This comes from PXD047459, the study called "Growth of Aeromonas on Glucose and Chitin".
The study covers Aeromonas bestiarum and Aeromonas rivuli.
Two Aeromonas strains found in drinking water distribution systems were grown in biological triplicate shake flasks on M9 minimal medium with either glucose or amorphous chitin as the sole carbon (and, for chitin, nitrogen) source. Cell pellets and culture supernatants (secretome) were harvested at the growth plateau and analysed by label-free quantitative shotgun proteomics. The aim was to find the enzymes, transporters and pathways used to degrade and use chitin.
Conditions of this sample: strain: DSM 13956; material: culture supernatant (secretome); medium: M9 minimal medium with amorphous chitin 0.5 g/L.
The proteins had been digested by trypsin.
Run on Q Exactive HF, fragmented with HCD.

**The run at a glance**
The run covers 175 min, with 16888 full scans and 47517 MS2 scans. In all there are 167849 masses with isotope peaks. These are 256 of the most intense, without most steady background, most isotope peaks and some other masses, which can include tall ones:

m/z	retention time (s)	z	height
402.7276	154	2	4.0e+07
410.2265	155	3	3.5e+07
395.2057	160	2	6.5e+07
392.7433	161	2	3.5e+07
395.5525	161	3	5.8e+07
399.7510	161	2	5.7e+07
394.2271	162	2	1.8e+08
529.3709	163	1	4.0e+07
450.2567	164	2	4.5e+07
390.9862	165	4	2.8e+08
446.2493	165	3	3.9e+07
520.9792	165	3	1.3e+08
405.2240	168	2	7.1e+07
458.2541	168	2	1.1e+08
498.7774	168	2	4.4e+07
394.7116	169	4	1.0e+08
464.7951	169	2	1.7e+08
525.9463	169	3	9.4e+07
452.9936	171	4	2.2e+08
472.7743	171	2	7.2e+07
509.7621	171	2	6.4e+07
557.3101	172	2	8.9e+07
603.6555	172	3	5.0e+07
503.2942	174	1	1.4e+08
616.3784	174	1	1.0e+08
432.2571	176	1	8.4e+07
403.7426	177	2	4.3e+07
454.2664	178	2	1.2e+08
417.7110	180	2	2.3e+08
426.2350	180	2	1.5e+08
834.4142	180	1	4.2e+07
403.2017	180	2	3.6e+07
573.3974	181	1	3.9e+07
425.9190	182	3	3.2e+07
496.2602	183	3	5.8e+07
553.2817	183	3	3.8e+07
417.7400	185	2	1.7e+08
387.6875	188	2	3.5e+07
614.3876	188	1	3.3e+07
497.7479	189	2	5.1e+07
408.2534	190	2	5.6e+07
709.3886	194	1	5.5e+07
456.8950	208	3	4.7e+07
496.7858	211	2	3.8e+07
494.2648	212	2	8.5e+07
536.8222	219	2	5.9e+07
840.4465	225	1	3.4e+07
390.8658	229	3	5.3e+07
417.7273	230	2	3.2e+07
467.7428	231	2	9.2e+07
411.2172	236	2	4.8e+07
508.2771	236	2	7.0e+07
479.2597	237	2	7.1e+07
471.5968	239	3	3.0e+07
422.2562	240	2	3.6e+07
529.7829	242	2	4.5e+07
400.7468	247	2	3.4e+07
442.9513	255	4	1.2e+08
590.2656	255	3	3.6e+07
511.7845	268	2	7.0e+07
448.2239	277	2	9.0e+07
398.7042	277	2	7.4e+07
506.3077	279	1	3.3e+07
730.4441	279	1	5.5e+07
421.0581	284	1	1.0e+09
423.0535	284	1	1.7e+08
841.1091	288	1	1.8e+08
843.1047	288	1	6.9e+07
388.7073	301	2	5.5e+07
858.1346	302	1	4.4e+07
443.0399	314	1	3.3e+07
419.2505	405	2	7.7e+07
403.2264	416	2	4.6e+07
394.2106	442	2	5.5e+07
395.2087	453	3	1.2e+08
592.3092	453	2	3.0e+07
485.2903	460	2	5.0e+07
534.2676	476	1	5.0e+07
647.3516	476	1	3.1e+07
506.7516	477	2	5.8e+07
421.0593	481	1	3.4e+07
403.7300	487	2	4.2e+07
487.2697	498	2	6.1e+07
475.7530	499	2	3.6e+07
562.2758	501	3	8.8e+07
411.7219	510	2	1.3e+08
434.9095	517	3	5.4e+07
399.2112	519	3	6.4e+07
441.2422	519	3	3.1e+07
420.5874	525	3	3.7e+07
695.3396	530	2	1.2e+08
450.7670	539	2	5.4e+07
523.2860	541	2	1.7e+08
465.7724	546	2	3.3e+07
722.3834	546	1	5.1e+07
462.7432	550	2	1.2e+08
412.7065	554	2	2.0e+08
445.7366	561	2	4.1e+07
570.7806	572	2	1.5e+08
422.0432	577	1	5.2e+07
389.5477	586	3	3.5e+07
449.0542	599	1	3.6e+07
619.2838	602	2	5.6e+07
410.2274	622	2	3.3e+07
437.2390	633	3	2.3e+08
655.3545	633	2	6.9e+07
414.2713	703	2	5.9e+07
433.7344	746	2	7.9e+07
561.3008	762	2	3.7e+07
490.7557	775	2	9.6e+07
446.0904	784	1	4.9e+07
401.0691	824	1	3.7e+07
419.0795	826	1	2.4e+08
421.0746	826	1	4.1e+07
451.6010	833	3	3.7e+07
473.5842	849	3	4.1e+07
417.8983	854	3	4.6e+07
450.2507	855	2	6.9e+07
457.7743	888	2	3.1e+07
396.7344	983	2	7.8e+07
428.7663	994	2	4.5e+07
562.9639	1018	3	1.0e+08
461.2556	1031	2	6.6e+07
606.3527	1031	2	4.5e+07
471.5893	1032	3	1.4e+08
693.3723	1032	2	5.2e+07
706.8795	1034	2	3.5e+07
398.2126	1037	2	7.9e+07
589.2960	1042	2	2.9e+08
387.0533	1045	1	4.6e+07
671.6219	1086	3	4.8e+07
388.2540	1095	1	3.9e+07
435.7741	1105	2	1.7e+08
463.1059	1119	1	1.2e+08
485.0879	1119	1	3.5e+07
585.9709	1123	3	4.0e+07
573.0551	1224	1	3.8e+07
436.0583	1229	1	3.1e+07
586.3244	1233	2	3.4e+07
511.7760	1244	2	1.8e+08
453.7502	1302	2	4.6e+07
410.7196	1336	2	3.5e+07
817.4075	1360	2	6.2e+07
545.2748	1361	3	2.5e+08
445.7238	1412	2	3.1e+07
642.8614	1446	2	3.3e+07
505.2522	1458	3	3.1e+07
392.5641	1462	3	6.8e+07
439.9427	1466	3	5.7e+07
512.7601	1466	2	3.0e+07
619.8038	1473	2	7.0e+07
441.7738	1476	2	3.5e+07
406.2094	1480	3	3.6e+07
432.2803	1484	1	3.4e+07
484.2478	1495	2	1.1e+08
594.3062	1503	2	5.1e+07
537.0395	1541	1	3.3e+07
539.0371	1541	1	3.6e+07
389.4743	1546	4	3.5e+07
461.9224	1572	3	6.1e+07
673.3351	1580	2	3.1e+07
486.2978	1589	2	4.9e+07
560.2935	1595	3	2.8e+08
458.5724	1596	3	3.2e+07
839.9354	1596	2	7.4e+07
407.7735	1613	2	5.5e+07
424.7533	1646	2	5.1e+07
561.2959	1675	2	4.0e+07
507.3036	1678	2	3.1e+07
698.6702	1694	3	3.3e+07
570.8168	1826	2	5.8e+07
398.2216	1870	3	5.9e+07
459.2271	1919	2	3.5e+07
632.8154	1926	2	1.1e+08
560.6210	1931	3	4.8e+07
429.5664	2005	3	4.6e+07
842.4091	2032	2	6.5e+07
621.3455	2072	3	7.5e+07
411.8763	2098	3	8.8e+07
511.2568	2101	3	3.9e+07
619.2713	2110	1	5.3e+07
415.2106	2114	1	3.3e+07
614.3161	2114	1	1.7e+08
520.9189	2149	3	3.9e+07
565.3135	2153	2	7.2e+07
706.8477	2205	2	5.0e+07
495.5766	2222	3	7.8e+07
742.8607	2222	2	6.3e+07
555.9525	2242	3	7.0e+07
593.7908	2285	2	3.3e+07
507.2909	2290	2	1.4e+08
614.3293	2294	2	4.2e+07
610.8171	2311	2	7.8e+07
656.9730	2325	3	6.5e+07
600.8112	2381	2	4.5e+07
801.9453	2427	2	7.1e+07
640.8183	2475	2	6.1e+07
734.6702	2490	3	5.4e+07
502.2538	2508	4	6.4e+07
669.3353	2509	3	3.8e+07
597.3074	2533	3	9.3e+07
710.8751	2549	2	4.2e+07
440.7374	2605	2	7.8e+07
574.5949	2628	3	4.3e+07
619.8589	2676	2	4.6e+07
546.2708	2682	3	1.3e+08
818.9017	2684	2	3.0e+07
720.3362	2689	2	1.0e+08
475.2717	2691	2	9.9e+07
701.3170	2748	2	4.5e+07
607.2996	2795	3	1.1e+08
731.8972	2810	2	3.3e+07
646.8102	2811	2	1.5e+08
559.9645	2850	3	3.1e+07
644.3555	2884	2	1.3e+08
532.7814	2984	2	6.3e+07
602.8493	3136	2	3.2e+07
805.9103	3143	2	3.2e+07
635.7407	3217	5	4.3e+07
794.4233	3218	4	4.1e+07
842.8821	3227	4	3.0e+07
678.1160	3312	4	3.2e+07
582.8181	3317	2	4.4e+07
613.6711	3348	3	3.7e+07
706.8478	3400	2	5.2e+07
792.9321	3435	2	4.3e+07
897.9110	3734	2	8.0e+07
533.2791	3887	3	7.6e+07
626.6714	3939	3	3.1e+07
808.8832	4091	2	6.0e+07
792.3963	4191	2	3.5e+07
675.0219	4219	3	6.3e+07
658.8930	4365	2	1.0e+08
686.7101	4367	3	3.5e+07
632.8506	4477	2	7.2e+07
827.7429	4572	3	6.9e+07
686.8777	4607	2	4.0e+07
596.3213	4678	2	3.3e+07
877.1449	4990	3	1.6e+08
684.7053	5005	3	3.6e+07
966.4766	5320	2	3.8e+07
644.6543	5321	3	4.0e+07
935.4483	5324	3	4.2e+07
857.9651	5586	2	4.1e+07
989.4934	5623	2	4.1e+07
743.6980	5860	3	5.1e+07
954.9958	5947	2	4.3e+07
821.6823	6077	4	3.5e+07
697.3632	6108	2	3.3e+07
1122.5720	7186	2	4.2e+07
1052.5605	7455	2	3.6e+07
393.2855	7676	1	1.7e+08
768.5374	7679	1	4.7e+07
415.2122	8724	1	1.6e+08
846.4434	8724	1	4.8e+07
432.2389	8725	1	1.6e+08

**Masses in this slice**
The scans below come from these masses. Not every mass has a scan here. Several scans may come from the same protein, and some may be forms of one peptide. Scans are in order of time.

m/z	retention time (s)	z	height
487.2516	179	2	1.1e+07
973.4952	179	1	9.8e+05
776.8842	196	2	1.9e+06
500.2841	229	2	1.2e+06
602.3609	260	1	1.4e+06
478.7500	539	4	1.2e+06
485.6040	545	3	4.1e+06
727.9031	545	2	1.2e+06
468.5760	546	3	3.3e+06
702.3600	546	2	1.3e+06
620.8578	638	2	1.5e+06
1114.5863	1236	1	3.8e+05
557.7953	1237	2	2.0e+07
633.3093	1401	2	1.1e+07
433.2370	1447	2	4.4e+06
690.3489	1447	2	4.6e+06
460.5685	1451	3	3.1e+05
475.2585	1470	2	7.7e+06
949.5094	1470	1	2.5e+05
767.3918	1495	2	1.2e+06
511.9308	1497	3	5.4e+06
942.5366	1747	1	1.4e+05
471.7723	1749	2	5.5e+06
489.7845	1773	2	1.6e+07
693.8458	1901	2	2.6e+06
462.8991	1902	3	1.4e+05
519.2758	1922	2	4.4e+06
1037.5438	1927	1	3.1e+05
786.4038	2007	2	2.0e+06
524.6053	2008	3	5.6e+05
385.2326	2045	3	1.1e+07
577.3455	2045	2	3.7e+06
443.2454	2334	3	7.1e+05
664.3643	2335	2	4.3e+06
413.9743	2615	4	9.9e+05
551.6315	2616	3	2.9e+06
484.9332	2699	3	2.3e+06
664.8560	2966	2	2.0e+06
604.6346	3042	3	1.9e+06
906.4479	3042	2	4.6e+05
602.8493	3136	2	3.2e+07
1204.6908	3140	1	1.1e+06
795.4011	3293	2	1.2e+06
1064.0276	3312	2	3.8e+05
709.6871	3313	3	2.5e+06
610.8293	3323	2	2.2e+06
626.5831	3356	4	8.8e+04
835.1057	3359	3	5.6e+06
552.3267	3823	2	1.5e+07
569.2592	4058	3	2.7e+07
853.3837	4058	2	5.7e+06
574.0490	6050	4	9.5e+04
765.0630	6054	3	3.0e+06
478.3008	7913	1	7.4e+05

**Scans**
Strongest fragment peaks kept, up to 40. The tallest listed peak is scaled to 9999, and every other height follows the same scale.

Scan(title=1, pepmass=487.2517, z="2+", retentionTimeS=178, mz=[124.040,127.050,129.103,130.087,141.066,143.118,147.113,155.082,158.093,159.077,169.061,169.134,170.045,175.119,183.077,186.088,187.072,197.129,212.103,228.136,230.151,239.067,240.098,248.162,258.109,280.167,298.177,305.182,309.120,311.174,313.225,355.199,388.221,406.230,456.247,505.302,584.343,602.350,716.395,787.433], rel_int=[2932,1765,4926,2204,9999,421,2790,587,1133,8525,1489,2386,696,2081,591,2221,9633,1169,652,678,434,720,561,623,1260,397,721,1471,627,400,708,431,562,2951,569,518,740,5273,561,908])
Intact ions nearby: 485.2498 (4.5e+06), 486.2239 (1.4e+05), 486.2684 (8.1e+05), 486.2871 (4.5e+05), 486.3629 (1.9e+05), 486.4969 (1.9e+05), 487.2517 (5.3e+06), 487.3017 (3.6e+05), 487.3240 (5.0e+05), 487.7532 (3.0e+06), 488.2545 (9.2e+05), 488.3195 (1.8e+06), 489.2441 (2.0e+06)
Potential peptides:
1. GEANPVTGTK, 0.99
Peak labels:
129.103 → y1-H2O
130.087 → y1-NH3
147.113 → y1
158.093 → int AN-CO
159.077 → a2
169.061 → b2-H2O
169.134 → int PV-CO
186.088 → int AN
187.072 → b2
197.129 → int PV
212.103 → int NP
230.151 → y2-H2O
240.098 → b3-H2O
248.162 → y2
258.109 → b3
280.167 → int PVT-H2O
298.177 → int PVT
305.182 → y3
311.174 → int NPV
355.199 → int PVTG
388.221 → y4-H2O
406.230 → y4
456.247 → int PVTGT
505.302 → y5
584.343 → y6-H2O
602.350 → y6
716.395 → y7
787.433 → y8

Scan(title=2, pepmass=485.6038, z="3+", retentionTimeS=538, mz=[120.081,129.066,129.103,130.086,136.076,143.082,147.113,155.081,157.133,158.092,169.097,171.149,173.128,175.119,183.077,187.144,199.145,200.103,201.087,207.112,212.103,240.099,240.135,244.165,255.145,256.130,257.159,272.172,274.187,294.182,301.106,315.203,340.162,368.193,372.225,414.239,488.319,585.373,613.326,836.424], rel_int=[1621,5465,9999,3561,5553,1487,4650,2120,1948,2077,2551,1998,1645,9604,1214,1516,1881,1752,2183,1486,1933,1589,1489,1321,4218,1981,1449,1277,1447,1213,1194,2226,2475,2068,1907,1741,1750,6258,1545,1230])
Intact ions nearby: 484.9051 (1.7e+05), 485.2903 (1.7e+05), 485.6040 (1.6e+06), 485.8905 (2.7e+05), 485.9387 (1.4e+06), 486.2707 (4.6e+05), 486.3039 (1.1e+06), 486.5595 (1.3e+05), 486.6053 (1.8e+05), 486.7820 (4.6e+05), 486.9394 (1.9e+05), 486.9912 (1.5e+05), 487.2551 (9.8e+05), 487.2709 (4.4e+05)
Potential peptides:
1. KGEVQAEQPTLVR, 0.99
Peak labels:
158.092 → y1-NH3
169.097 → b2-NH3
175.119 → y1
257.159 → y2-NH3
274.187 → y2
414.239 → b4
488.319 → y4
585.373 → y5
613.326 → b6

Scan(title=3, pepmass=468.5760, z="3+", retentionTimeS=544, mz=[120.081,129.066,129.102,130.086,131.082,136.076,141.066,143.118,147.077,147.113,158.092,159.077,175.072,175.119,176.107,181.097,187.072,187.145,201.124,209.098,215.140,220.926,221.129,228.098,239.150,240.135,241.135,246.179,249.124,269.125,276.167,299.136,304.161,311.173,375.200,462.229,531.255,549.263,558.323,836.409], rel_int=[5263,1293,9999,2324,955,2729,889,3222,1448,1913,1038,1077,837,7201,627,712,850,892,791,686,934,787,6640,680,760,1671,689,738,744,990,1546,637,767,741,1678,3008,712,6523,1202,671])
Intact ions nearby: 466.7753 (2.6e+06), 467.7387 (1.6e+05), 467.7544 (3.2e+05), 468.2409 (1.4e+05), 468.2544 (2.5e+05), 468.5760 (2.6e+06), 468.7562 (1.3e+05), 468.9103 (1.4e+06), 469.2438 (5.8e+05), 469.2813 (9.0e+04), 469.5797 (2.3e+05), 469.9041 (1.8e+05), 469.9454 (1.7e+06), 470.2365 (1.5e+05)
Potential peptides:
1. QKEIADGLSSAER, 0.90
Peak labels:
120.081 → b2-H2O^2
158.092 → y1-NH3
175.119 → y1
239.150 → b2-H2O
240.135 → b2-NH3
241.135 → b2-NH3 iso1
304.161 → y2
375.200 → y3
462.229 → y4
531.255 → y5-H2O
549.263 → y5

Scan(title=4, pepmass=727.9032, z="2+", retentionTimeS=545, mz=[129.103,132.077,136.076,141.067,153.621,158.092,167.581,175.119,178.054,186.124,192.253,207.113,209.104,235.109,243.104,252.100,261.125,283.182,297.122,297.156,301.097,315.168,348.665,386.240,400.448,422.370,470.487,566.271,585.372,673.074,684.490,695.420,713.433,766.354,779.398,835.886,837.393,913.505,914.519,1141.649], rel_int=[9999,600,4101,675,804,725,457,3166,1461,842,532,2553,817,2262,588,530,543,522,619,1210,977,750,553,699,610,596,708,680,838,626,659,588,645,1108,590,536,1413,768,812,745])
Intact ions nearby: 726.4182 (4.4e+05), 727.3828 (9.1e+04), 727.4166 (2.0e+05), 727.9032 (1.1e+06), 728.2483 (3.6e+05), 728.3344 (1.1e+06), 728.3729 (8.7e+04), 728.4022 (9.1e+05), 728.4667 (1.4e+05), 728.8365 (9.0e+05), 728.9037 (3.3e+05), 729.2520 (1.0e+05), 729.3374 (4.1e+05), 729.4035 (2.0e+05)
Potential peptides:
1. KGEVQAEQPTLVR, 0.99
Peak labels:
158.092 → y1-NH3
175.119 → y1
186.124 → b2
297.156 → b3-H2O
315.168 → b3
585.372 → y5
695.420 → y6-H2O
713.433 → y6
913.505 → y8

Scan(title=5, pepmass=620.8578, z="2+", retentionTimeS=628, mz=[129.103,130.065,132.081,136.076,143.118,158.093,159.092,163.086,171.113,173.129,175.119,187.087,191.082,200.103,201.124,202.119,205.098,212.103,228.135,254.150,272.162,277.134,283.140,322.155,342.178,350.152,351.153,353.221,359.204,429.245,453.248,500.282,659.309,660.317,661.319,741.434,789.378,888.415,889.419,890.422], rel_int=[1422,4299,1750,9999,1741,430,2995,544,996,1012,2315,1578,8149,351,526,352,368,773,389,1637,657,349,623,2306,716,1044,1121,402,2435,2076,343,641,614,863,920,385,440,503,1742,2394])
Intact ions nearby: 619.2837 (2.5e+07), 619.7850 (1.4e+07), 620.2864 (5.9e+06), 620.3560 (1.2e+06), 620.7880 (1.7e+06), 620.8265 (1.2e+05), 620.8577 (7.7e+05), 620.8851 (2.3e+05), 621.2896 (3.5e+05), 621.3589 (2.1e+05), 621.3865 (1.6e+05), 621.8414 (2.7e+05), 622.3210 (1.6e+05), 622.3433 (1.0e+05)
Potential peptides:
1. AVTVQAAVAPNAK via the M+1 peak, 0.85
Peak labels:
129.103 → y1-H2O
143.118 → a2
171.113 → b2
201.124 → y2-NH3
254.150 → b3-H2O
272.162 → b3
353.221 → b4-H2O
429.245 → y4
500.282 → y5
741.434 → y8

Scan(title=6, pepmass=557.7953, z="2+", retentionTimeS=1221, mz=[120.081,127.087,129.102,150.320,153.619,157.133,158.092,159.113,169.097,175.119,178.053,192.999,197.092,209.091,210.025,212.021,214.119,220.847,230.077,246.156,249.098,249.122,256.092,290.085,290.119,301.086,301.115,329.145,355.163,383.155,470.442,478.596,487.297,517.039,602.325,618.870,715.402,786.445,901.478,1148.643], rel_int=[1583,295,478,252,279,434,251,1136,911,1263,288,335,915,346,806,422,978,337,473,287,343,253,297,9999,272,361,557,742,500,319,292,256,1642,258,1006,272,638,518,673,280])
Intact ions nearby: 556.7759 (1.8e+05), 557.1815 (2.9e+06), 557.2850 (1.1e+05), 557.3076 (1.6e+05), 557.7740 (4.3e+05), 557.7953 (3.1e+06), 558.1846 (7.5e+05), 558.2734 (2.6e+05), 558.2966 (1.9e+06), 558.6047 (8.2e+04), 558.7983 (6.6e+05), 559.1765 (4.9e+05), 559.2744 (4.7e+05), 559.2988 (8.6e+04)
Potential peptides:
1. VNDALDLQAR, 0.99
Peak labels:
158.092 → y1-NH3
175.119 → y1
197.092 → b2-NH3
214.119 → b2
246.156 → y2
301.115 → int NDA
329.145 → b3
383.155 → b4-NH3
487.297 → y4
602.325 → y5
715.402 → y6
786.445 → y7
901.478 → y8

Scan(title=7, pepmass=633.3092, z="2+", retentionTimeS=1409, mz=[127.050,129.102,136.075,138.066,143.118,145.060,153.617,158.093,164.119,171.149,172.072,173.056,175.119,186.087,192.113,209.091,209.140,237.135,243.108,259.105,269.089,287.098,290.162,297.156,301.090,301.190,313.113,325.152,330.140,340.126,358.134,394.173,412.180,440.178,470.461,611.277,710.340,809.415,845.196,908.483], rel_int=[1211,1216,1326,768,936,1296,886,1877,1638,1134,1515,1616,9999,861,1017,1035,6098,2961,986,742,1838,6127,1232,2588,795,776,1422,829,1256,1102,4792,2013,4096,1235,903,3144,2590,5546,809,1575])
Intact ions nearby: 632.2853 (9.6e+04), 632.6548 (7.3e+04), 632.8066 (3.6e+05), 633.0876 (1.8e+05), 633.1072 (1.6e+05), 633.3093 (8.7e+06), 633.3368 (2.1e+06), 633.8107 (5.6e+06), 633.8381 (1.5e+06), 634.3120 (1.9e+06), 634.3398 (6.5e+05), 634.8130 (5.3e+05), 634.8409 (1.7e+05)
Potential peptides:
1. DGNAVVVGYTDR, 0.99
Peak labels:
136.075 → imm(Y)
145.060 → a2
158.093 → y1-NH3
172.072 → int GN
173.056 → b2
175.119 → y1
186.087 → int NA
243.108 → int GNA
259.105 → a3
269.089 → b3-H2O
287.098 → b3
330.140 → a4
340.126 → b4-H2O
358.134 → b4
440.178 → b5-NH3
611.277 → y5
710.340 → y6
809.415 → y7
908.483 → y8

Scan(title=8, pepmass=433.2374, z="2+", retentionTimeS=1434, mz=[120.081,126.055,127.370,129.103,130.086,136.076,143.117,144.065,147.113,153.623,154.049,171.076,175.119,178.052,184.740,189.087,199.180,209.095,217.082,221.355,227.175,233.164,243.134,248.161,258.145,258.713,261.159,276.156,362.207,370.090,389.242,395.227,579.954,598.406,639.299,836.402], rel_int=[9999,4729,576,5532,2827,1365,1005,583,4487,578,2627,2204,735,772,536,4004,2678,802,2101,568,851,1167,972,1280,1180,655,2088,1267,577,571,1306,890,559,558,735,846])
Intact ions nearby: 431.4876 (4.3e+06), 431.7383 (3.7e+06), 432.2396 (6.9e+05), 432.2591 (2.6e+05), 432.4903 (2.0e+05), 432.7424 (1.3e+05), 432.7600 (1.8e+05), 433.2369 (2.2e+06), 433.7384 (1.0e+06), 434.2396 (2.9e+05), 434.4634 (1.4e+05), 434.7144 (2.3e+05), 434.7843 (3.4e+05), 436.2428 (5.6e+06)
Potential peptides:
1. ILEDFTK, 0.60
2. SEFLLEK, 0.15
Peak labels for the leading candidate:
120.081 → imm(F)
129.103 → y1-H2O
130.086 → y1-NH3
147.113 → y1
199.180 → a2
227.175 → b2
248.161 → y2
395.227 → y3
639.299 → y5

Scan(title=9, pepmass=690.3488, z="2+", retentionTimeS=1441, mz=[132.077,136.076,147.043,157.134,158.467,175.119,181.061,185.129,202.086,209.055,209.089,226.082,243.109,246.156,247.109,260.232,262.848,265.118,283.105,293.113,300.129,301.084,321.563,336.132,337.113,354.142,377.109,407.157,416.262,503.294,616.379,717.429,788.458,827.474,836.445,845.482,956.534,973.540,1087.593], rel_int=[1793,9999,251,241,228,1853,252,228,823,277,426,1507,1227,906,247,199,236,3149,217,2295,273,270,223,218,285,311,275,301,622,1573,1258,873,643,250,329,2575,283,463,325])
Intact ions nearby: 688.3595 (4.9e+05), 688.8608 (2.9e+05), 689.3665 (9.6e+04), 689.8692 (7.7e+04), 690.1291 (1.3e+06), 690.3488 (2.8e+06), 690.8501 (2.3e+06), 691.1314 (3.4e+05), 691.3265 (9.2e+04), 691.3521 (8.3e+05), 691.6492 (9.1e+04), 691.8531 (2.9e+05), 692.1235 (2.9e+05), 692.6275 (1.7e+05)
Potential peptides:
1. YENQGATLSGIAR, 0.99
Peak labels:
136.076 → imm(Y)
157.134 → int IA-CO
175.119 → y1
185.129 → int IA
243.109 → int NQ
246.156 → y2
265.118 → a2
293.113 → b2
300.129 → int NQG
407.157 → b3
416.262 → y4
503.294 → y5
616.379 → y6
717.429 → y7
788.458 → y8
827.474 → y9-H2O
845.482 → y9
973.540 → y10
1087.593 → y11

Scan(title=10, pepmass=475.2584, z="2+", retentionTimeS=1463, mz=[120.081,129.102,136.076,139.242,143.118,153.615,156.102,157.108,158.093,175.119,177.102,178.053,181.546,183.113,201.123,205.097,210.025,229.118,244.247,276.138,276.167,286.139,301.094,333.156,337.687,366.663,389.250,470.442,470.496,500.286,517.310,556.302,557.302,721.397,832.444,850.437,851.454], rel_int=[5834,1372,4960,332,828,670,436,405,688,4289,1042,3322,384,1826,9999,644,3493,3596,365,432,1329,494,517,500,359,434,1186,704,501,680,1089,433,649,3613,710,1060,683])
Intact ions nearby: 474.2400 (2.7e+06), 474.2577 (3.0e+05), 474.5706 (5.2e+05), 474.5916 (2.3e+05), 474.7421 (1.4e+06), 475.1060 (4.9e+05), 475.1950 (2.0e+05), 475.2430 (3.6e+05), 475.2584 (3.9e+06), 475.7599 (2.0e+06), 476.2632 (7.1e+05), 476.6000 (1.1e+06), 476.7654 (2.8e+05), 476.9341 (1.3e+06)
Potential peptides:
1. VEGFQLTR, 0.99
Peak labels:
120.081 → imm(F)
157.108 → y1-H2O
158.093 → y1-NH3
175.119 → y1
177.102 → int GF-CO
201.123 → a2
205.097 → int GF
229.118 → b2
276.167 → y2
286.139 → b3
333.156 → int GFQ
389.250 → y3
500.286 → y4-NH3
517.310 → y4
721.397 → y6
850.437 → y7

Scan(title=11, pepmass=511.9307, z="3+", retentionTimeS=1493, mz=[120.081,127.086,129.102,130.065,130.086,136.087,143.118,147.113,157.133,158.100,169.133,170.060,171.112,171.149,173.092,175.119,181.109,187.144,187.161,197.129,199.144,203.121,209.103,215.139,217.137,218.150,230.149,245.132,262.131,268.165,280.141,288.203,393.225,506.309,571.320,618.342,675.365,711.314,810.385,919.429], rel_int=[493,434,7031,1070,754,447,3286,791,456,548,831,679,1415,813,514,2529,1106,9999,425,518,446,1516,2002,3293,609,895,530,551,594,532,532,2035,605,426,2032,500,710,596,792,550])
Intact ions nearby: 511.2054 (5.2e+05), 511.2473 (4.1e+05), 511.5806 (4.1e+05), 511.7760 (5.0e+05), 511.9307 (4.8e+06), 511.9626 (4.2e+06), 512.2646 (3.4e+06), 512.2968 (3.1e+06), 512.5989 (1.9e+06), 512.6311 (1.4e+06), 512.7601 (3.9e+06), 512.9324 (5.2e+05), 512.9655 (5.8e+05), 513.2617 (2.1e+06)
Potential peptides:
1. VATIMVDEGPSMKR, 0.90
Peak labels:
143.118 → a2
171.112 → b2
175.119 → y1
618.342 → y5
675.365 → y6
919.429 → y8

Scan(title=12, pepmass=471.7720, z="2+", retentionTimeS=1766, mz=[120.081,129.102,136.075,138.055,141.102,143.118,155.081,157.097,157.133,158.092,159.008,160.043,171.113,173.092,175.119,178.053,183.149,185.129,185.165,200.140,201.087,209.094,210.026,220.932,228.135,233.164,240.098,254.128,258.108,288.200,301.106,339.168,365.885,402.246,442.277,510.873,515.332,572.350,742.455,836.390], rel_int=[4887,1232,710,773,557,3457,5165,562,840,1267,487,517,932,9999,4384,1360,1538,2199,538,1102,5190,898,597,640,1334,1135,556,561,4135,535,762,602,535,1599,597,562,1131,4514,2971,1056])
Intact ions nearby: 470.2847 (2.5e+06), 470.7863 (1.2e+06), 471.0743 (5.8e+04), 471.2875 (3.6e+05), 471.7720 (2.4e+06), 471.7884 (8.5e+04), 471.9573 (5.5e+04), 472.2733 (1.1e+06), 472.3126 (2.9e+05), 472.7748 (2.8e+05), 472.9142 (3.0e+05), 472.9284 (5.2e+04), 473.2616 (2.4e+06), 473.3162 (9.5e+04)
Potential peptides:
1. AEGLGINLR, 0.99
Peak labels:
143.118 → int GL-CO
158.092 → y1-NH3
171.113 → int GL
173.092 → a2
175.119 → y1
200.140 → int IN-CO
201.087 → b2
228.135 → int IN
240.098 → b3-H2O
258.108 → b3
288.200 → y2
402.246 → y3
515.332 → y4
572.350 → y5
742.455 → y7

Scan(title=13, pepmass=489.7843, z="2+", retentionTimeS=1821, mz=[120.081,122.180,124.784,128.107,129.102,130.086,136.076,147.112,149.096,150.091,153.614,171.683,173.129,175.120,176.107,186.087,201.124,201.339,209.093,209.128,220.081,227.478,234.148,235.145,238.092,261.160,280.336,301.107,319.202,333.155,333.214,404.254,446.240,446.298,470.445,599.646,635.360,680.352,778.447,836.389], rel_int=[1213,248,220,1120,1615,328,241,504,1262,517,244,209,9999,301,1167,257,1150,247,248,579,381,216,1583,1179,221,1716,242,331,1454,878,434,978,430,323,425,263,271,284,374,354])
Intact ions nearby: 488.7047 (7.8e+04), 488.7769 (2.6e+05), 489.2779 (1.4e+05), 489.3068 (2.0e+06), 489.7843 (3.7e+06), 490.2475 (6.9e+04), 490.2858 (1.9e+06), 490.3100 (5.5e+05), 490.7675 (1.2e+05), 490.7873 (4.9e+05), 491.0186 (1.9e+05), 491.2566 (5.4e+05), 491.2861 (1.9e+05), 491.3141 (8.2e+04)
Potential peptides:
1. TVANFLVSK, 0.85
Peak labels:
120.081 → imm(F)
129.102 → y1-H2O
130.086 → y1-NH3
147.112 → y1
173.129 → a2
186.087 → int AN
201.124 → b2
234.148 → y2
261.160 → int FL
333.155 → int ANF
333.214 → y3
446.240 → int ANFL
446.298 → y4
778.447 → y7

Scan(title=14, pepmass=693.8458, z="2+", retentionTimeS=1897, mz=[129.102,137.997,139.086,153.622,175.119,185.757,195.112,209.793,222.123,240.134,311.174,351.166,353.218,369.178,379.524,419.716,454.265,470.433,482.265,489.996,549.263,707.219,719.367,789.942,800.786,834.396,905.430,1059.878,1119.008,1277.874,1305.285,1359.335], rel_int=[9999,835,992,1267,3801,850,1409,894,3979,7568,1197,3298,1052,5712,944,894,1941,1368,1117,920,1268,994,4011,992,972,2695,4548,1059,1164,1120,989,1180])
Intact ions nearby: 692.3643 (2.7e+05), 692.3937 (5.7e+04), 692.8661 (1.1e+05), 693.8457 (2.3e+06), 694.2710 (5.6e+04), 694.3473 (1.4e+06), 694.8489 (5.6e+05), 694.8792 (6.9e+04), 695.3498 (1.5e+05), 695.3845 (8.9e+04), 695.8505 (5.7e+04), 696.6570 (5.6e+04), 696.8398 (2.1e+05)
Potential peptides:
1. (pyro)-QKEIADGLSSAER, 0.99
Peak labels:
175.119 → y1
222.123 → b2-H2O
240.134 → b2
351.166 → b3-H2O
369.178 → b3
419.716 → b8^2
454.265 → a4
482.265 → b4
549.263 → y5
719.367 → y7
834.396 → y8
905.430 → y9

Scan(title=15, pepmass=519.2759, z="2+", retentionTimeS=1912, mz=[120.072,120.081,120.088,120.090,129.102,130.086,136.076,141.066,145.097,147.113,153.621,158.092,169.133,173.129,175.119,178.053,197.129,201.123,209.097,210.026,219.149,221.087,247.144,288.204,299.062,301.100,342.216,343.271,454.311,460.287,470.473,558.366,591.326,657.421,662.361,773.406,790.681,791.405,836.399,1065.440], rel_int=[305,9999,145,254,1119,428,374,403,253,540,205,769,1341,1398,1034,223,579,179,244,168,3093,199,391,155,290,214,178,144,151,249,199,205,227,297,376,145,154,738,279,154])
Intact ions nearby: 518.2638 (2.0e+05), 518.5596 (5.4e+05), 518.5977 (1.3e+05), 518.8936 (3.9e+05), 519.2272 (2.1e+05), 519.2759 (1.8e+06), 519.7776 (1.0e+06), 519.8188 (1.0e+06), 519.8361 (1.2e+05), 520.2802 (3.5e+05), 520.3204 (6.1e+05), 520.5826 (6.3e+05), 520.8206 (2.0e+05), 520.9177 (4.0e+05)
Potential peptides:
1. FVEAMTAIR, 0.99
Peak labels:
120.081 → imm(F)
158.092 → y1-NH3
175.119 → y1
219.149 → a2
247.144 → b2
288.204 → y2
342.216 → y3-NH3
460.287 → y4
591.326 → y5
662.361 → y6
773.406 → y7-H2O
791.405 → y7

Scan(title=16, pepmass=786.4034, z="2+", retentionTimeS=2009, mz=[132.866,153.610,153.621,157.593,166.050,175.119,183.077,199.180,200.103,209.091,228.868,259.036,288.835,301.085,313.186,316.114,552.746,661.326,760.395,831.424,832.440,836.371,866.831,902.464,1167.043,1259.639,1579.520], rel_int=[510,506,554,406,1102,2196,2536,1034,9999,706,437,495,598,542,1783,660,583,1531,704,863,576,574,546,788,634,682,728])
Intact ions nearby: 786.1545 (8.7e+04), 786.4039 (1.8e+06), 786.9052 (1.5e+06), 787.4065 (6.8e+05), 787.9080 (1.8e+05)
Potential peptides:
1. AQIIDEAAVGAQTER, 0.99
Peak labels:
175.119 → y1
183.077 → b2-NH3
200.103 → b2
313.186 → b3
316.114 → int DEA
661.326 → y6
760.395 → y7
831.424 → y8
902.464 → y9

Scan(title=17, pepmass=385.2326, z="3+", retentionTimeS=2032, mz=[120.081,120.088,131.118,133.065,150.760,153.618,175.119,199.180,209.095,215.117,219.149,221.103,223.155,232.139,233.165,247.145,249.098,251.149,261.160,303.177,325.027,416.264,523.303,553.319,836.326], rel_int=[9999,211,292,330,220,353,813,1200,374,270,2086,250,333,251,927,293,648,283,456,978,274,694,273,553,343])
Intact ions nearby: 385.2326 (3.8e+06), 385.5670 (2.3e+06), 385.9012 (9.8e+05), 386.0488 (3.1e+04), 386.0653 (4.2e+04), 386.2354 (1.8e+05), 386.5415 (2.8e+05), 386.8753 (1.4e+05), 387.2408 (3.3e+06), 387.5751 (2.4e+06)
Potential peptides:
1. VFLIQHIAGR, 0.99
Peak labels:
120.081 → imm(F)
175.119 → y1
215.117 → y2-NH3
219.149 → a2
223.155 → int HI-CO
232.139 → y2
233.165 → int FL-CO
247.145 → b2
251.149 → int HI
261.160 → int FL
303.177 → y3
416.264 → y4
553.319 → y5

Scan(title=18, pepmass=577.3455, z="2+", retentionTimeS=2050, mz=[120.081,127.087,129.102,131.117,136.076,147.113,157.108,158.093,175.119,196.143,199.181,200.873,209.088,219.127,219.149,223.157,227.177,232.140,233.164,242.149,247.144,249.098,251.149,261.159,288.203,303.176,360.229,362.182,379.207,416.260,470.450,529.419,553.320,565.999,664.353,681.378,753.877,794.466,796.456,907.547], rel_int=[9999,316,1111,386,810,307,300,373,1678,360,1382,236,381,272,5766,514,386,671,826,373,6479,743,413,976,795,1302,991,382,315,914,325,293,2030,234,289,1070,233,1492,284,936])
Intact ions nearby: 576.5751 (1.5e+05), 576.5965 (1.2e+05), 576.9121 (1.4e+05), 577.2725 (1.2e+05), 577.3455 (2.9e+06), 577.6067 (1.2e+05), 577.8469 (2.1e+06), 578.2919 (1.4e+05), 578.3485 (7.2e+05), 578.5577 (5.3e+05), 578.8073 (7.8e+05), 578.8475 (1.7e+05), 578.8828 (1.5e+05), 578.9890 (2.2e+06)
The same neutral mass as scan 17, at another charge and at about the same time. Shared peaks include that scan's b2, y1, y2, y3, y4 and y5.
Potential peptides:
1. VFLIQHIAGR, 0.99
Peak labels:
120.081 → imm(F)
157.108 → y1-H2O
158.093 → y1-NH3
175.119 → y1
199.181 → int LI-CO
219.149 → a2
223.157 → int HI-CO
227.177 → int LI
232.140 → y2
233.164 → int FL-CO
242.149 → int IQ
247.144 → b2
251.149 → int HI
261.159 → int FL
303.176 → y3
360.229 → b3
379.207 → int IQH
416.260 → y4
553.320 → y5
664.353 → y6-NH3
681.378 → y6
794.466 → y7
907.547 → y8

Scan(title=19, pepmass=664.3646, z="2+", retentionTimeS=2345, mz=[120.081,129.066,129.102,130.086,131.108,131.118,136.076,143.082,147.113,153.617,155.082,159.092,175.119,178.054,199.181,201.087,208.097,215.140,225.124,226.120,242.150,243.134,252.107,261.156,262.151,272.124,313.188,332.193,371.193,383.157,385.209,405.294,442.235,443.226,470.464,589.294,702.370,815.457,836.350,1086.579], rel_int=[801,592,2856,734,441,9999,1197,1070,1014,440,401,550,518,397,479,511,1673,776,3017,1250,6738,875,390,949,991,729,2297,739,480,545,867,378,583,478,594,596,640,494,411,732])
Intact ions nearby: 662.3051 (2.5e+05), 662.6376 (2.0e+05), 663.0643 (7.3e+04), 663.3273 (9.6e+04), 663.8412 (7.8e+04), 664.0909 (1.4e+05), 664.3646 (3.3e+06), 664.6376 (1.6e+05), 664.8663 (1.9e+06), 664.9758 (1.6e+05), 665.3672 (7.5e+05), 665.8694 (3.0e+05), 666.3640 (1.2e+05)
Potential peptides:
1. LQAAEIIEQANK, 0.99
Peak labels:
129.102 → y1-H2O
130.086 → y1-NH3
147.113 → y1
225.124 → b2-NH3
242.150 → b2
261.156 → y2
272.124 → int AAE
313.188 → b3
332.193 → y3
371.193 → int IEQ
385.209 → int AAEI
443.226 → y4-NH3
589.294 → y5
815.457 → y7
1086.579 → y10

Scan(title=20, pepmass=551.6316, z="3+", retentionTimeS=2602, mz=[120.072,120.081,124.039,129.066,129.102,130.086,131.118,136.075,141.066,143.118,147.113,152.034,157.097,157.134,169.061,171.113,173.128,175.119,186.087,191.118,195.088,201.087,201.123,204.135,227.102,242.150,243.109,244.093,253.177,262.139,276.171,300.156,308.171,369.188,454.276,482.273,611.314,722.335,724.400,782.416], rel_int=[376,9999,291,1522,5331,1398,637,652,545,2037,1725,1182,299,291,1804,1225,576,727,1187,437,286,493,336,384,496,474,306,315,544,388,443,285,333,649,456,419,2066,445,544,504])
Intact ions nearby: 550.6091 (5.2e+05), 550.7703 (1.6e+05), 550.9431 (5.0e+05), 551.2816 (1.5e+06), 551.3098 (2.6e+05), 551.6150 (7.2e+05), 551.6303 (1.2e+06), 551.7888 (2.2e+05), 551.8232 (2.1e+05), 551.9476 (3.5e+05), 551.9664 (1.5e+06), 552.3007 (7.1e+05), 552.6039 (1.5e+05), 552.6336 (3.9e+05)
Potential peptides:
1. RPDLEIFAEQHGIK, 0.99
Peak labels:
120.081 → imm(F)
129.102 → y1-H2O
130.086 → y1-NH3
143.118 → int GI-CO
147.113 → y1
171.113 → int GI
195.088 → int HG
201.087 → int AE
308.171 → int HGI
369.188 → b3
454.276 → y4
482.273 → b4
611.314 → b5
724.400 → b6
782.416 → y7

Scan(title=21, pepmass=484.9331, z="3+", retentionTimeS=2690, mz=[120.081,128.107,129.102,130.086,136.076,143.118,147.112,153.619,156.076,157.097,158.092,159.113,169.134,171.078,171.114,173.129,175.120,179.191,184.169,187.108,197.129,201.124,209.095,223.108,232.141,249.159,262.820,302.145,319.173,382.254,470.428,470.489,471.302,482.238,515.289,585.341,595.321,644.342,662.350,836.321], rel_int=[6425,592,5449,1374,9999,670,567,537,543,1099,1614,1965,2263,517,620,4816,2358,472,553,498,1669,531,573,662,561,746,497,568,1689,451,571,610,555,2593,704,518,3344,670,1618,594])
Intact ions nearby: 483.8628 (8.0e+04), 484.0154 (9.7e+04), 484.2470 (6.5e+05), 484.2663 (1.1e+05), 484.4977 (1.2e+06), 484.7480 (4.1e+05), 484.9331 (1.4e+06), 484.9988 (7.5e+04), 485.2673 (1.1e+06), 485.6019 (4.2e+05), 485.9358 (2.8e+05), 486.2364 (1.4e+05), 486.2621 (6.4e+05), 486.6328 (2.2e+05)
Potential peptides:
1. KLGESFPVLYSGR, 0.99
Peak labels:
120.081 → imm(F)
136.076 → imm(Y)
143.118 → int LG-CO
158.092 → y1-NH3
169.134 → int PV-CO
171.114 → int LG
175.120 → y1
197.129 → int PV
232.141 → y2
302.145 → y3-NH3
319.173 → y3
482.238 → y4
515.289 → b5
595.321 → y5
644.342 → b6-H2O
662.350 → b6

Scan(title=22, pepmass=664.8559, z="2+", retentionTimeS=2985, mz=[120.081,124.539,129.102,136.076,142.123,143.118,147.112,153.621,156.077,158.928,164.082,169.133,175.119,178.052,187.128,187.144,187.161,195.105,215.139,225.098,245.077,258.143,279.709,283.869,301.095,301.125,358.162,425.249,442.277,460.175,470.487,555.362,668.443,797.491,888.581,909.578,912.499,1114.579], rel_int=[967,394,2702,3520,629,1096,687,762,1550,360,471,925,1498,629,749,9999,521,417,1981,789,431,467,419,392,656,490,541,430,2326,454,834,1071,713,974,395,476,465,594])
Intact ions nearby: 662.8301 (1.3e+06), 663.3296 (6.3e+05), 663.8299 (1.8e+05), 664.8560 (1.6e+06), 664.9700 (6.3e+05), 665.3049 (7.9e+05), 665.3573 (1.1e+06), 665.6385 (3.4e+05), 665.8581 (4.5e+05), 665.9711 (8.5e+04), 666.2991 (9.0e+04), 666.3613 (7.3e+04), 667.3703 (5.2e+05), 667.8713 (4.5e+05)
Potential peptides:
1. TLSDDELLPVAR, 0.99
Peak labels:
175.119 → y1
187.144 → a2
215.139 → b2
245.077 → int DE
358.162 → int DEL
425.249 → y4-NH3
442.277 → y4
555.362 → y5
668.443 → y6
797.491 → y7
912.499 → y8
1114.579 → y10

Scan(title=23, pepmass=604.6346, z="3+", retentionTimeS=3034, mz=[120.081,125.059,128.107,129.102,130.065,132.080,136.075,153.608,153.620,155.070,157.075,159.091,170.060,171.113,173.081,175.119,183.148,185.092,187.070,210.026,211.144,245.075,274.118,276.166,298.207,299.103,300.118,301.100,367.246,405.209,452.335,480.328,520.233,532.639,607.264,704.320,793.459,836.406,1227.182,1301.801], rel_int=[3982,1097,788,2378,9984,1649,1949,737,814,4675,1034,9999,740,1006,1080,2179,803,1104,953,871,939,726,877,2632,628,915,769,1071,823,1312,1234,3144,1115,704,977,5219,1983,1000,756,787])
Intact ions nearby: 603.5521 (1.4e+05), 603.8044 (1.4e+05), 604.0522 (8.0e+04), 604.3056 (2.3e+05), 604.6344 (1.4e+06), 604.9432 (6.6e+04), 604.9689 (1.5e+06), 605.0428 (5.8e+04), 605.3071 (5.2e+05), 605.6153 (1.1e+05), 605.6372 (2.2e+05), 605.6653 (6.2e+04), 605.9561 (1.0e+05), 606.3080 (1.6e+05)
Potential peptides:
1. RPLIPTDWEPSDETR, 0.99
Peak labels:
159.091 → imm(W)
175.119 → y1
276.166 → y2
300.118 → int PSD
367.246 → b3
405.209 → y3
452.335 → a4
480.328 → b4
520.233 → y4
607.264 → y5
704.320 → y6
793.459 → b7

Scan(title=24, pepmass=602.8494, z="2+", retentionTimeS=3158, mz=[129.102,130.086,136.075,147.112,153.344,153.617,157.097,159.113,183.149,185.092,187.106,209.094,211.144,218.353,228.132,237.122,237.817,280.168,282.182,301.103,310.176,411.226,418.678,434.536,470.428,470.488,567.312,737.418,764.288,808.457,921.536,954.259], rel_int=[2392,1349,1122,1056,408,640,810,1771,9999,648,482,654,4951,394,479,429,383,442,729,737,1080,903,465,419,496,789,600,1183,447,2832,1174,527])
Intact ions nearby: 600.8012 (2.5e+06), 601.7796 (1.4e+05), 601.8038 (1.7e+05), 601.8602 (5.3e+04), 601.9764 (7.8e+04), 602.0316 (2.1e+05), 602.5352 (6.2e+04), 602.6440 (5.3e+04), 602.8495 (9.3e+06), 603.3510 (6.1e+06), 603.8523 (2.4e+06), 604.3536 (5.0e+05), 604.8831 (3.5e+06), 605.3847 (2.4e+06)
Potential peptides:
1. VSPLAGLGVTYK, 0.99
Peak labels:
129.102 → y1-H2O
130.086 → y1-NH3
136.075 → imm(Y)
147.112 → y1
159.113 → a2
187.106 → b2
228.132 → int GLG
282.182 → int PLA
310.176 → y2
411.226 → y3
567.312 → y5
737.418 → y7
808.457 → y8
921.536 → y9

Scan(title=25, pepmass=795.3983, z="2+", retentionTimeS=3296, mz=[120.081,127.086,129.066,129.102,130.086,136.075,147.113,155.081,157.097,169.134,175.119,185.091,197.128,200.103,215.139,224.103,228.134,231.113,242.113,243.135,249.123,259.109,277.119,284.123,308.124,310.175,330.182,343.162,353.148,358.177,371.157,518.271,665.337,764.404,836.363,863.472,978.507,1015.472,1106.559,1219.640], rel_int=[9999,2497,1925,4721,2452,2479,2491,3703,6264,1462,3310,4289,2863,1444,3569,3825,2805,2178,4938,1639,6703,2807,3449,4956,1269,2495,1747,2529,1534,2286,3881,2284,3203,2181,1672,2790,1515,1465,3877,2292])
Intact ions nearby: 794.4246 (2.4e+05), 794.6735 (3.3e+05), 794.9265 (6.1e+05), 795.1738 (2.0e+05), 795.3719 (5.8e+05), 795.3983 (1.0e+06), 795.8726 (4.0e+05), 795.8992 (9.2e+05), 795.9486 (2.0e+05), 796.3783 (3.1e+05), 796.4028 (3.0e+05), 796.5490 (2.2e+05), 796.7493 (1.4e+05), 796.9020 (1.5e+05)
Potential peptides:
1. SPGELGADVVFGSAQR, 0.99
Peak labels:
120.081 → imm(F)
127.086 → int PG-CO
129.066 → int GA
155.081 → int PG
157.097 → a2
175.119 → y1
185.091 → b2
200.103 → int AQ
215.139 → int EL-CO
224.103 → b3-H2O
242.113 → b3
243.135 → int EL
284.123 → int PGE
343.162 → a4
353.148 → b4-H2O
371.157 → b4
518.271 → y5
665.337 → y6
764.404 → y7
863.472 → y8
978.507 → y9
1106.559 → y11
1219.640 → y12

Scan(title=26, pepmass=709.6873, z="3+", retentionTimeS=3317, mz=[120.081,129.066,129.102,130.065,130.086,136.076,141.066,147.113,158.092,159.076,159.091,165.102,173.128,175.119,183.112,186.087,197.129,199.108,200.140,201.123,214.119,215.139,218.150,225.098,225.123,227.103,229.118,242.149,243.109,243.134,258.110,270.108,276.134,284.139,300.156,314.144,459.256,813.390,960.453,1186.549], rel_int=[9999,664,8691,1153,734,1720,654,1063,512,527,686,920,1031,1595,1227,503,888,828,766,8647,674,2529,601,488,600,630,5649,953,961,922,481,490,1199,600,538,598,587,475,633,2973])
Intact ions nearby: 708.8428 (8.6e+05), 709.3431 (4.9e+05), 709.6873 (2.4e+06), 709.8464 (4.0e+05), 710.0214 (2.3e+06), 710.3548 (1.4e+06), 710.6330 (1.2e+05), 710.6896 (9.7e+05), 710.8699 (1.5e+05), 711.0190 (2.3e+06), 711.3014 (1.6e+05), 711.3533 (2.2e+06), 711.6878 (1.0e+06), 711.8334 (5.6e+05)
Potential peptides:
1. VEASLQNAKPEFAYQFER, 0.90
Peak labels:
120.081 → imm(F)
136.076 → imm(Y)
141.066 → int AS-H2O
158.092 → y1-NH3
159.076 → int AS
175.119 → y1
186.087 → int NA
199.108 → int PE-CO
200.140 → int AK
201.123 → a2
227.103 → int PE
229.118 → b2
242.149 → int LQ
243.109 → int QN
276.134 → int QF
300.156 → b3
314.144 → int QNA
813.390 → y6
960.453 → y7
1186.549 → y9

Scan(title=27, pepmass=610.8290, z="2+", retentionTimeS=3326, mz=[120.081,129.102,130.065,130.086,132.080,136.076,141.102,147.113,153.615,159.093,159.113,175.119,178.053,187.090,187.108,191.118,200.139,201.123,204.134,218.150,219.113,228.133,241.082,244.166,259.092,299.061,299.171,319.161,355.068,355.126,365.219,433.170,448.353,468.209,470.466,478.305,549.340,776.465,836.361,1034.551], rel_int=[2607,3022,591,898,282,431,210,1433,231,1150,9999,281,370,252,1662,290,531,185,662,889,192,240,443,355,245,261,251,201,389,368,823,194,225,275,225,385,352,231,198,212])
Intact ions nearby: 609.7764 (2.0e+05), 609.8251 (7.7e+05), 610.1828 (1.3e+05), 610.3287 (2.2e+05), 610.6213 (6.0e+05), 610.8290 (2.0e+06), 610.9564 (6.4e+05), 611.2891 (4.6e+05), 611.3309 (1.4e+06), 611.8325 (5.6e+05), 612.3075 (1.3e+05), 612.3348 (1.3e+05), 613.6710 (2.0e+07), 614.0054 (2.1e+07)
Potential peptides:
1. SVEENLALFAK, 0.98
Peak labels:
120.081 → imm(F)
129.102 → y1-H2O
130.086 → y1-NH3
147.113 → y1
159.113 → a2
187.108 → b2
191.118 → int FA-CO
200.139 → y2-H2O
201.123 → y2-NH3
218.150 → y2
219.113 → int FA
228.133 → int NL
241.082 → int EE-H2O
259.092 → int EE
299.171 → int NLA
365.219 → y3
478.305 → y4
549.340 → y5
776.465 → y7
1034.551 → y9

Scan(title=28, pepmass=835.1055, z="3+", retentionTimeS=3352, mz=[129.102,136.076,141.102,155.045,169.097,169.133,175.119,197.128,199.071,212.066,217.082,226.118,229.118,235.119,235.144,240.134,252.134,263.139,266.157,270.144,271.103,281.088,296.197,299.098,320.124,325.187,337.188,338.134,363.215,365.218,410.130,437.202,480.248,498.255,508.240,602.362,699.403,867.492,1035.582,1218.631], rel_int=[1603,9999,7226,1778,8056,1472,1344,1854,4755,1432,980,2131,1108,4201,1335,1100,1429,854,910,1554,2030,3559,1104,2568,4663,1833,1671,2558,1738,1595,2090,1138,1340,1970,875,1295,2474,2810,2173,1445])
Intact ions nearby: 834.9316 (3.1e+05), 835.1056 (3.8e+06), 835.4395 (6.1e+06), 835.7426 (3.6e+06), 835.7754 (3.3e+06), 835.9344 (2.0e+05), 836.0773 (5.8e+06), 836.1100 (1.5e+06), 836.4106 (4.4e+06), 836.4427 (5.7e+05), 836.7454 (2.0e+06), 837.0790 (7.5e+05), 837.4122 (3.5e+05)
Potential peptides:
1. SSYVAPAPAPVVEEAPAPAPQVVEK, 0.90
Peak labels:
129.102 → y1-H2O
136.076 → imm(Y)
240.134 → int APA
296.197 → int PVV
320.124 → b3-H2O
325.187 → int PQV
337.188 → int APAP
338.134 → b3
365.218 → int PAPV
437.202 → b4
480.248 → a5
508.240 → b5
699.403 → y6
867.492 → y8
1035.582 → y10
1218.631 → y12-NH3

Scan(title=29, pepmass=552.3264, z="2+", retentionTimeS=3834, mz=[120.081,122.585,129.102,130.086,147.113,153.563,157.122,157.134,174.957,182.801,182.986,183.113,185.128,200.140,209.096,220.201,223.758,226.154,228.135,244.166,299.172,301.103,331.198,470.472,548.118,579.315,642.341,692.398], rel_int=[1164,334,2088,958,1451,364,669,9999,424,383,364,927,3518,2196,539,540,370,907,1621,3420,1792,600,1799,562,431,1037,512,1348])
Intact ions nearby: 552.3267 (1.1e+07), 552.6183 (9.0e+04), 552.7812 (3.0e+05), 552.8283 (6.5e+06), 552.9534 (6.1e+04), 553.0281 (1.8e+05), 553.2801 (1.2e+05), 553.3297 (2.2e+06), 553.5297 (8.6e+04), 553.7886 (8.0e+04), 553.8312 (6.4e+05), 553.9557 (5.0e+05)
Potential peptides:
1. ALNILTFSPK, 0.50
2. ALNLLTFSPK, 0.50
Peak labels for the leading candidate:
120.081 → imm(F)
129.102 → y1-H2O
130.086 → y1-NH3
147.113 → y1
157.134 → a2
185.128 → b2
200.140 → int LN-CO
226.154 → y2-H2O
228.135 → int LN
244.166 → y2
299.172 → b3
331.198 → y3
579.315 → y5
692.398 → y6

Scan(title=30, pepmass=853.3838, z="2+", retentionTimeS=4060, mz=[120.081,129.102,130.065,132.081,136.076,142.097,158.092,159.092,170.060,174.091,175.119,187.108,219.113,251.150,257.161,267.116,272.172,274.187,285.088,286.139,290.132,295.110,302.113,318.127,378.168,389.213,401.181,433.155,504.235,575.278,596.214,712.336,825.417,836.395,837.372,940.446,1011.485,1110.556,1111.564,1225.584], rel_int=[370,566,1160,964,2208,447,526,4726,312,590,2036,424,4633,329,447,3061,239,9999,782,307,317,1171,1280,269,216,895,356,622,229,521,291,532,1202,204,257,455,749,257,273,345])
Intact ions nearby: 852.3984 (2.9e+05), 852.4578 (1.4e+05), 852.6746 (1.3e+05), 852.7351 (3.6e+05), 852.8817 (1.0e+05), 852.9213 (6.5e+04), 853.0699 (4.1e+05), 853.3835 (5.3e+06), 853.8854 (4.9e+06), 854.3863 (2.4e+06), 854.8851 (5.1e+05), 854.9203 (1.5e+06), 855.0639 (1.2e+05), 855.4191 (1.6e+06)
Potential peptides:
1. YMWDVADLHADDVR, 0.99
Peak labels:
136.076 → imm(Y)
158.092 → y1-NH3
159.092 → imm(W)
175.119 → y1
251.150 → int LH
257.161 → y2-NH3
267.116 → a2
274.187 → y2
286.139 → int DVA
290.132 → int MW-CO
295.110 → b2
302.113 → int WD
318.127 → int MW
389.213 → y3
401.181 → int WDV
433.155 → int MWD
504.235 → y4
575.278 → y5
596.214 → b4
712.336 → y6
825.417 → y7
940.446 → y8
1011.485 → y9
1110.556 → y10
1111.564 → y10 iso1
1225.584 → y11

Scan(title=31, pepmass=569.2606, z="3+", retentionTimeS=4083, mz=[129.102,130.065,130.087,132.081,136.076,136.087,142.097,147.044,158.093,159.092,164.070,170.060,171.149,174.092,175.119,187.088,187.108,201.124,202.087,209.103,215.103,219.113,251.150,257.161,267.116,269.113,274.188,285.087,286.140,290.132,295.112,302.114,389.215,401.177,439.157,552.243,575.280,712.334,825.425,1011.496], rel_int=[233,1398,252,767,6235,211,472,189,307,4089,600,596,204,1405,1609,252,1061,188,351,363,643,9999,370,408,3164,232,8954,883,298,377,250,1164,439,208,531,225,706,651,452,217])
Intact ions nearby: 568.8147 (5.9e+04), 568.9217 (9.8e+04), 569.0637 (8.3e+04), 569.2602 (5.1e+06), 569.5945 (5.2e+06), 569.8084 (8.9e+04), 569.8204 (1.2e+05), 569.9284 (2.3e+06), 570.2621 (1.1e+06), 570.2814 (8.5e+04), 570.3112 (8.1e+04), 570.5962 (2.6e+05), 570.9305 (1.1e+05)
The same neutral mass as scan 30, in a different charge state and at about the same time. The peaks in common include scan 30's b2, y1, y2, y3, y5, y6, y7 and y9.
Potential peptides:
1. YMWDVADLHADDVR, 0.99
Peak labels:
136.076 → imm(Y)
158.093 → y1-NH3
159.092 → imm(W)
175.119 → y1
187.108 → int DV-CO
209.103 → int HA
215.103 → int DV
251.150 → int LH
257.161 → y2-NH3
267.116 → a2
274.188 → y2
286.140 → int DVA
295.112 → b2
302.114 → int WD
389.215 → y3
439.157 → int HADD
575.280 → y5
712.334 → y6
825.425 → y7
1011.496 → y9

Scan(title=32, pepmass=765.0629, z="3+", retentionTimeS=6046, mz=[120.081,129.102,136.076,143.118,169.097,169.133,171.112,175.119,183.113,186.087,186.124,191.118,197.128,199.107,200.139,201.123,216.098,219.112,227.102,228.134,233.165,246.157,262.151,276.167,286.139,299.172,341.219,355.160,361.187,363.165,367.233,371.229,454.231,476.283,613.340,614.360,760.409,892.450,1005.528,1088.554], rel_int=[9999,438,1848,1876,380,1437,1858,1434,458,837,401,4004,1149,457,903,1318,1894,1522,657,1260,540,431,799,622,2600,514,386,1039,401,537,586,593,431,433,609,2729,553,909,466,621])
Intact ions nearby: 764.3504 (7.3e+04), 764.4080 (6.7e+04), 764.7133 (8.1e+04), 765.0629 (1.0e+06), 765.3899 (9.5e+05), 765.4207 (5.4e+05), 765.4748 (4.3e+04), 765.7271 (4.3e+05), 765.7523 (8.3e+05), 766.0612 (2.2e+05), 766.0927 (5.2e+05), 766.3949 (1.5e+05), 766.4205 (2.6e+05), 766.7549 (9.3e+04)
Potential peptides:
1. AFSQFLNLANVAEQFHTISR, 0.90
Peak labels:
120.081 → imm(F)
143.118 → int VA-CO
171.112 → int VA
175.119 → y1
183.113 → int IS-H2O
186.087 → int AN
191.118 → a2
200.139 → int LN-CO
201.123 → int IS
216.098 → int SQ
219.112 → b2
228.134 → int LN
262.151 → y2
299.172 → int NLA
341.219 → int LNL
363.165 → int FSQ
476.283 → y4
613.340 → y5
760.409 → y6
1088.554 → y9

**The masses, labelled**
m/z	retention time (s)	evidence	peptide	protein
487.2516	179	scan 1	GEANPVTGTK	ompA
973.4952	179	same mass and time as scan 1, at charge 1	GEANPVTGTK	ompA
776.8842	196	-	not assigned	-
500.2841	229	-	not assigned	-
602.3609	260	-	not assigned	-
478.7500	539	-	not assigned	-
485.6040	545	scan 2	KGEVQAEQPTLVR	ribBA
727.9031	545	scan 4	KGEVQAEQPTLVR	ribBA
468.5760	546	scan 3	QKEIADGLSSAER	atpF
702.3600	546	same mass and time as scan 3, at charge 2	QKEIADGLSSAER	atpF
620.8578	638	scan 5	AVTVQAAVAPNAK via the M+1 peak	ribBA
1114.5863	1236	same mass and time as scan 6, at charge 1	VNDALDLQAR	ompA
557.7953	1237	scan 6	VNDALDLQAR	ompA
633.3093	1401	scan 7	DGNAVVVGYTDR	ompA
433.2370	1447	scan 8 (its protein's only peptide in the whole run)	ILEDFTK (uncertain)	rhlB, if the peptide is right (rests on one peptide)
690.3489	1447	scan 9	YENQGATLSGIAR	ompA
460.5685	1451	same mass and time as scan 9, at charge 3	YENQGATLSGIAR	ompA
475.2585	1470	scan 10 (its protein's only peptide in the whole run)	VEGFQLTR	DUF2057 domain-containing protein (A0AAW7I5Q3) (rests on one peptide)
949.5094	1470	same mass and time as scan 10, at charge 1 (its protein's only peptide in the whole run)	VEGFQLTR	DUF2057 domain-containing protein (A0AAW7I5Q3) (rests on one peptide)
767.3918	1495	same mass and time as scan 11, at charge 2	VATIMVDEGPSMKR	rplV
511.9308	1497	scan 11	VATIMVDEGPSMKR	rplV
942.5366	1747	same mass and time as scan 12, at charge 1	AEGLGINLR	gcvP
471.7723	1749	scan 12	AEGLGINLR	gcvP
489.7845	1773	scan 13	TVANFLVSK	ompA
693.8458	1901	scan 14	(pyro)-QKEIADGLSSAER	atpF
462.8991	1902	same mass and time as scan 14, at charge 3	(pyro)-QKEIADGLSSAER	atpF
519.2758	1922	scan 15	FVEAMTAIR	gcvP
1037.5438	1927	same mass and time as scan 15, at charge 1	FVEAMTAIR	gcvP
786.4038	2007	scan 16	AQIIDEAAVGAQTER	atpF
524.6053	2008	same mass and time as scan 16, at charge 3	AQIIDEAAVGAQTER	atpF
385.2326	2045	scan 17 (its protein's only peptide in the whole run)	VFLIQHIAGR	YtfJ family protein (A0ABT7Q3T6) (rests on one peptide)
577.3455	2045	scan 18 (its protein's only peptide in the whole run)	VFLIQHIAGR	YtfJ family protein (A0ABT7Q3T6) (rests on one peptide)
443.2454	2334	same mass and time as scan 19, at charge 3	LQAAEIIEQANK	atpF
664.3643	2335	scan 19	LQAAEIIEQANK	atpF
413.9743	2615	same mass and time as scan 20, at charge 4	RPDLEIFAEQHGIK	ribBA
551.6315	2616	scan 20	RPDLEIFAEQHGIK	ribBA
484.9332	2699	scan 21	KLGESFPVLYSGR	gcvP
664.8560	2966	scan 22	TLSDDELLPVAR	ppc
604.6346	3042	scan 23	RPLIPTDWEPSDETR	ppc
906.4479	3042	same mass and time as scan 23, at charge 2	RPLIPTDWEPSDETR	ppc
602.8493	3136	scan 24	VSPLAGLGVTYK	ompA
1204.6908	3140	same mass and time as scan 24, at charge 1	VSPLAGLGVTYK	ompA
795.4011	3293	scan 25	SPGELGADVVFGSAQR	gcvP
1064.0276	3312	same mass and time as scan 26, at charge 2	VEASLQNAKPEFAYQFER	glnS
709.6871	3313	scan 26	VEASLQNAKPEFAYQFER	glnS
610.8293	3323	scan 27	SVEENLALFAK	glnS
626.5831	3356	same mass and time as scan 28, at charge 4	SSYVAPAPAPVVEEAPAPAPQVVEK	ompA
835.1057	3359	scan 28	SSYVAPAPAPVVEEAPAPAPQVVEK	ompA
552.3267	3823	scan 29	ALNILTFSPK (I or L uncertain)	rplV
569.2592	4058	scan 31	YMWDVADLHADDVR	ompA
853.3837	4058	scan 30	YMWDVADLHADDVR	ompA
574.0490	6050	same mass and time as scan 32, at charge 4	AFSQFLNLANVAEQFHTISR	ppc
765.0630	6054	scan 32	AFSQFLNLANVAEQFHTISR	ppc
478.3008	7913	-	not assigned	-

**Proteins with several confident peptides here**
- Scans 1, 6, 7, 9, 13, 24, 28, 30 and 31: 8 peptides of Porin OmpA (ompA, A0ABT7PV77, Aeromonas bestiarum). These scans cover residues 88-100, 130-151, 154-167, 186-210, 249-260, 277-285 and 298-307 of its 339 residues.
- Scans 2, 4, 5 and 20: 3 peptides of 3,4-dihydroxy-2-butanone 4-phosphate synthase (ribBA, A0AAP4N0X4, Aeromonas bestiarum). These scans cover residues 105-117, 175-188 and 240-252 of its 369 residues.
- Scans 3, 14, 16 and 19: 3 peptides of ATP synthase subunit b (atpF, A0AAP4JES9, Aeromonas bestiarum). These scans cover residues 37-49, 70-81 and 84-98 of its 156 residues.
- Scans 11 and 29: 2 peptides of Large ribosomal subunit protein uL22 (rplV, A0AAP4N5E7, Aeromonas bestiarum). These scans cover residues 32-41 and 71-84 of its 114 residues.
- Scans 12, 15, 21 and 25: 4 peptides of Glycine dehydrogenase (decarboxylating) (gcvP, A0ABT7PU47, Aeromonas bestiarum). These scans cover residues 255-270, 403-411, 792-804 and 868-876 of its 958 residues.
- Scans 22, 23 and 32: 3 peptides of Phosphoenolpyruvate carboxylase (ppc, A0AAW7I189, Aeromonas bestiarum). These scans cover residues 62-93 and 435-449 of its 877 residues.
- Scans 26 and 27: 2 peptides of Glutamine--tRNA ligase (glnS, A0ABT7PUD8, Aeromonas bestiarum). These scans cover residues 149-159 and 503-520 of its 553 residues.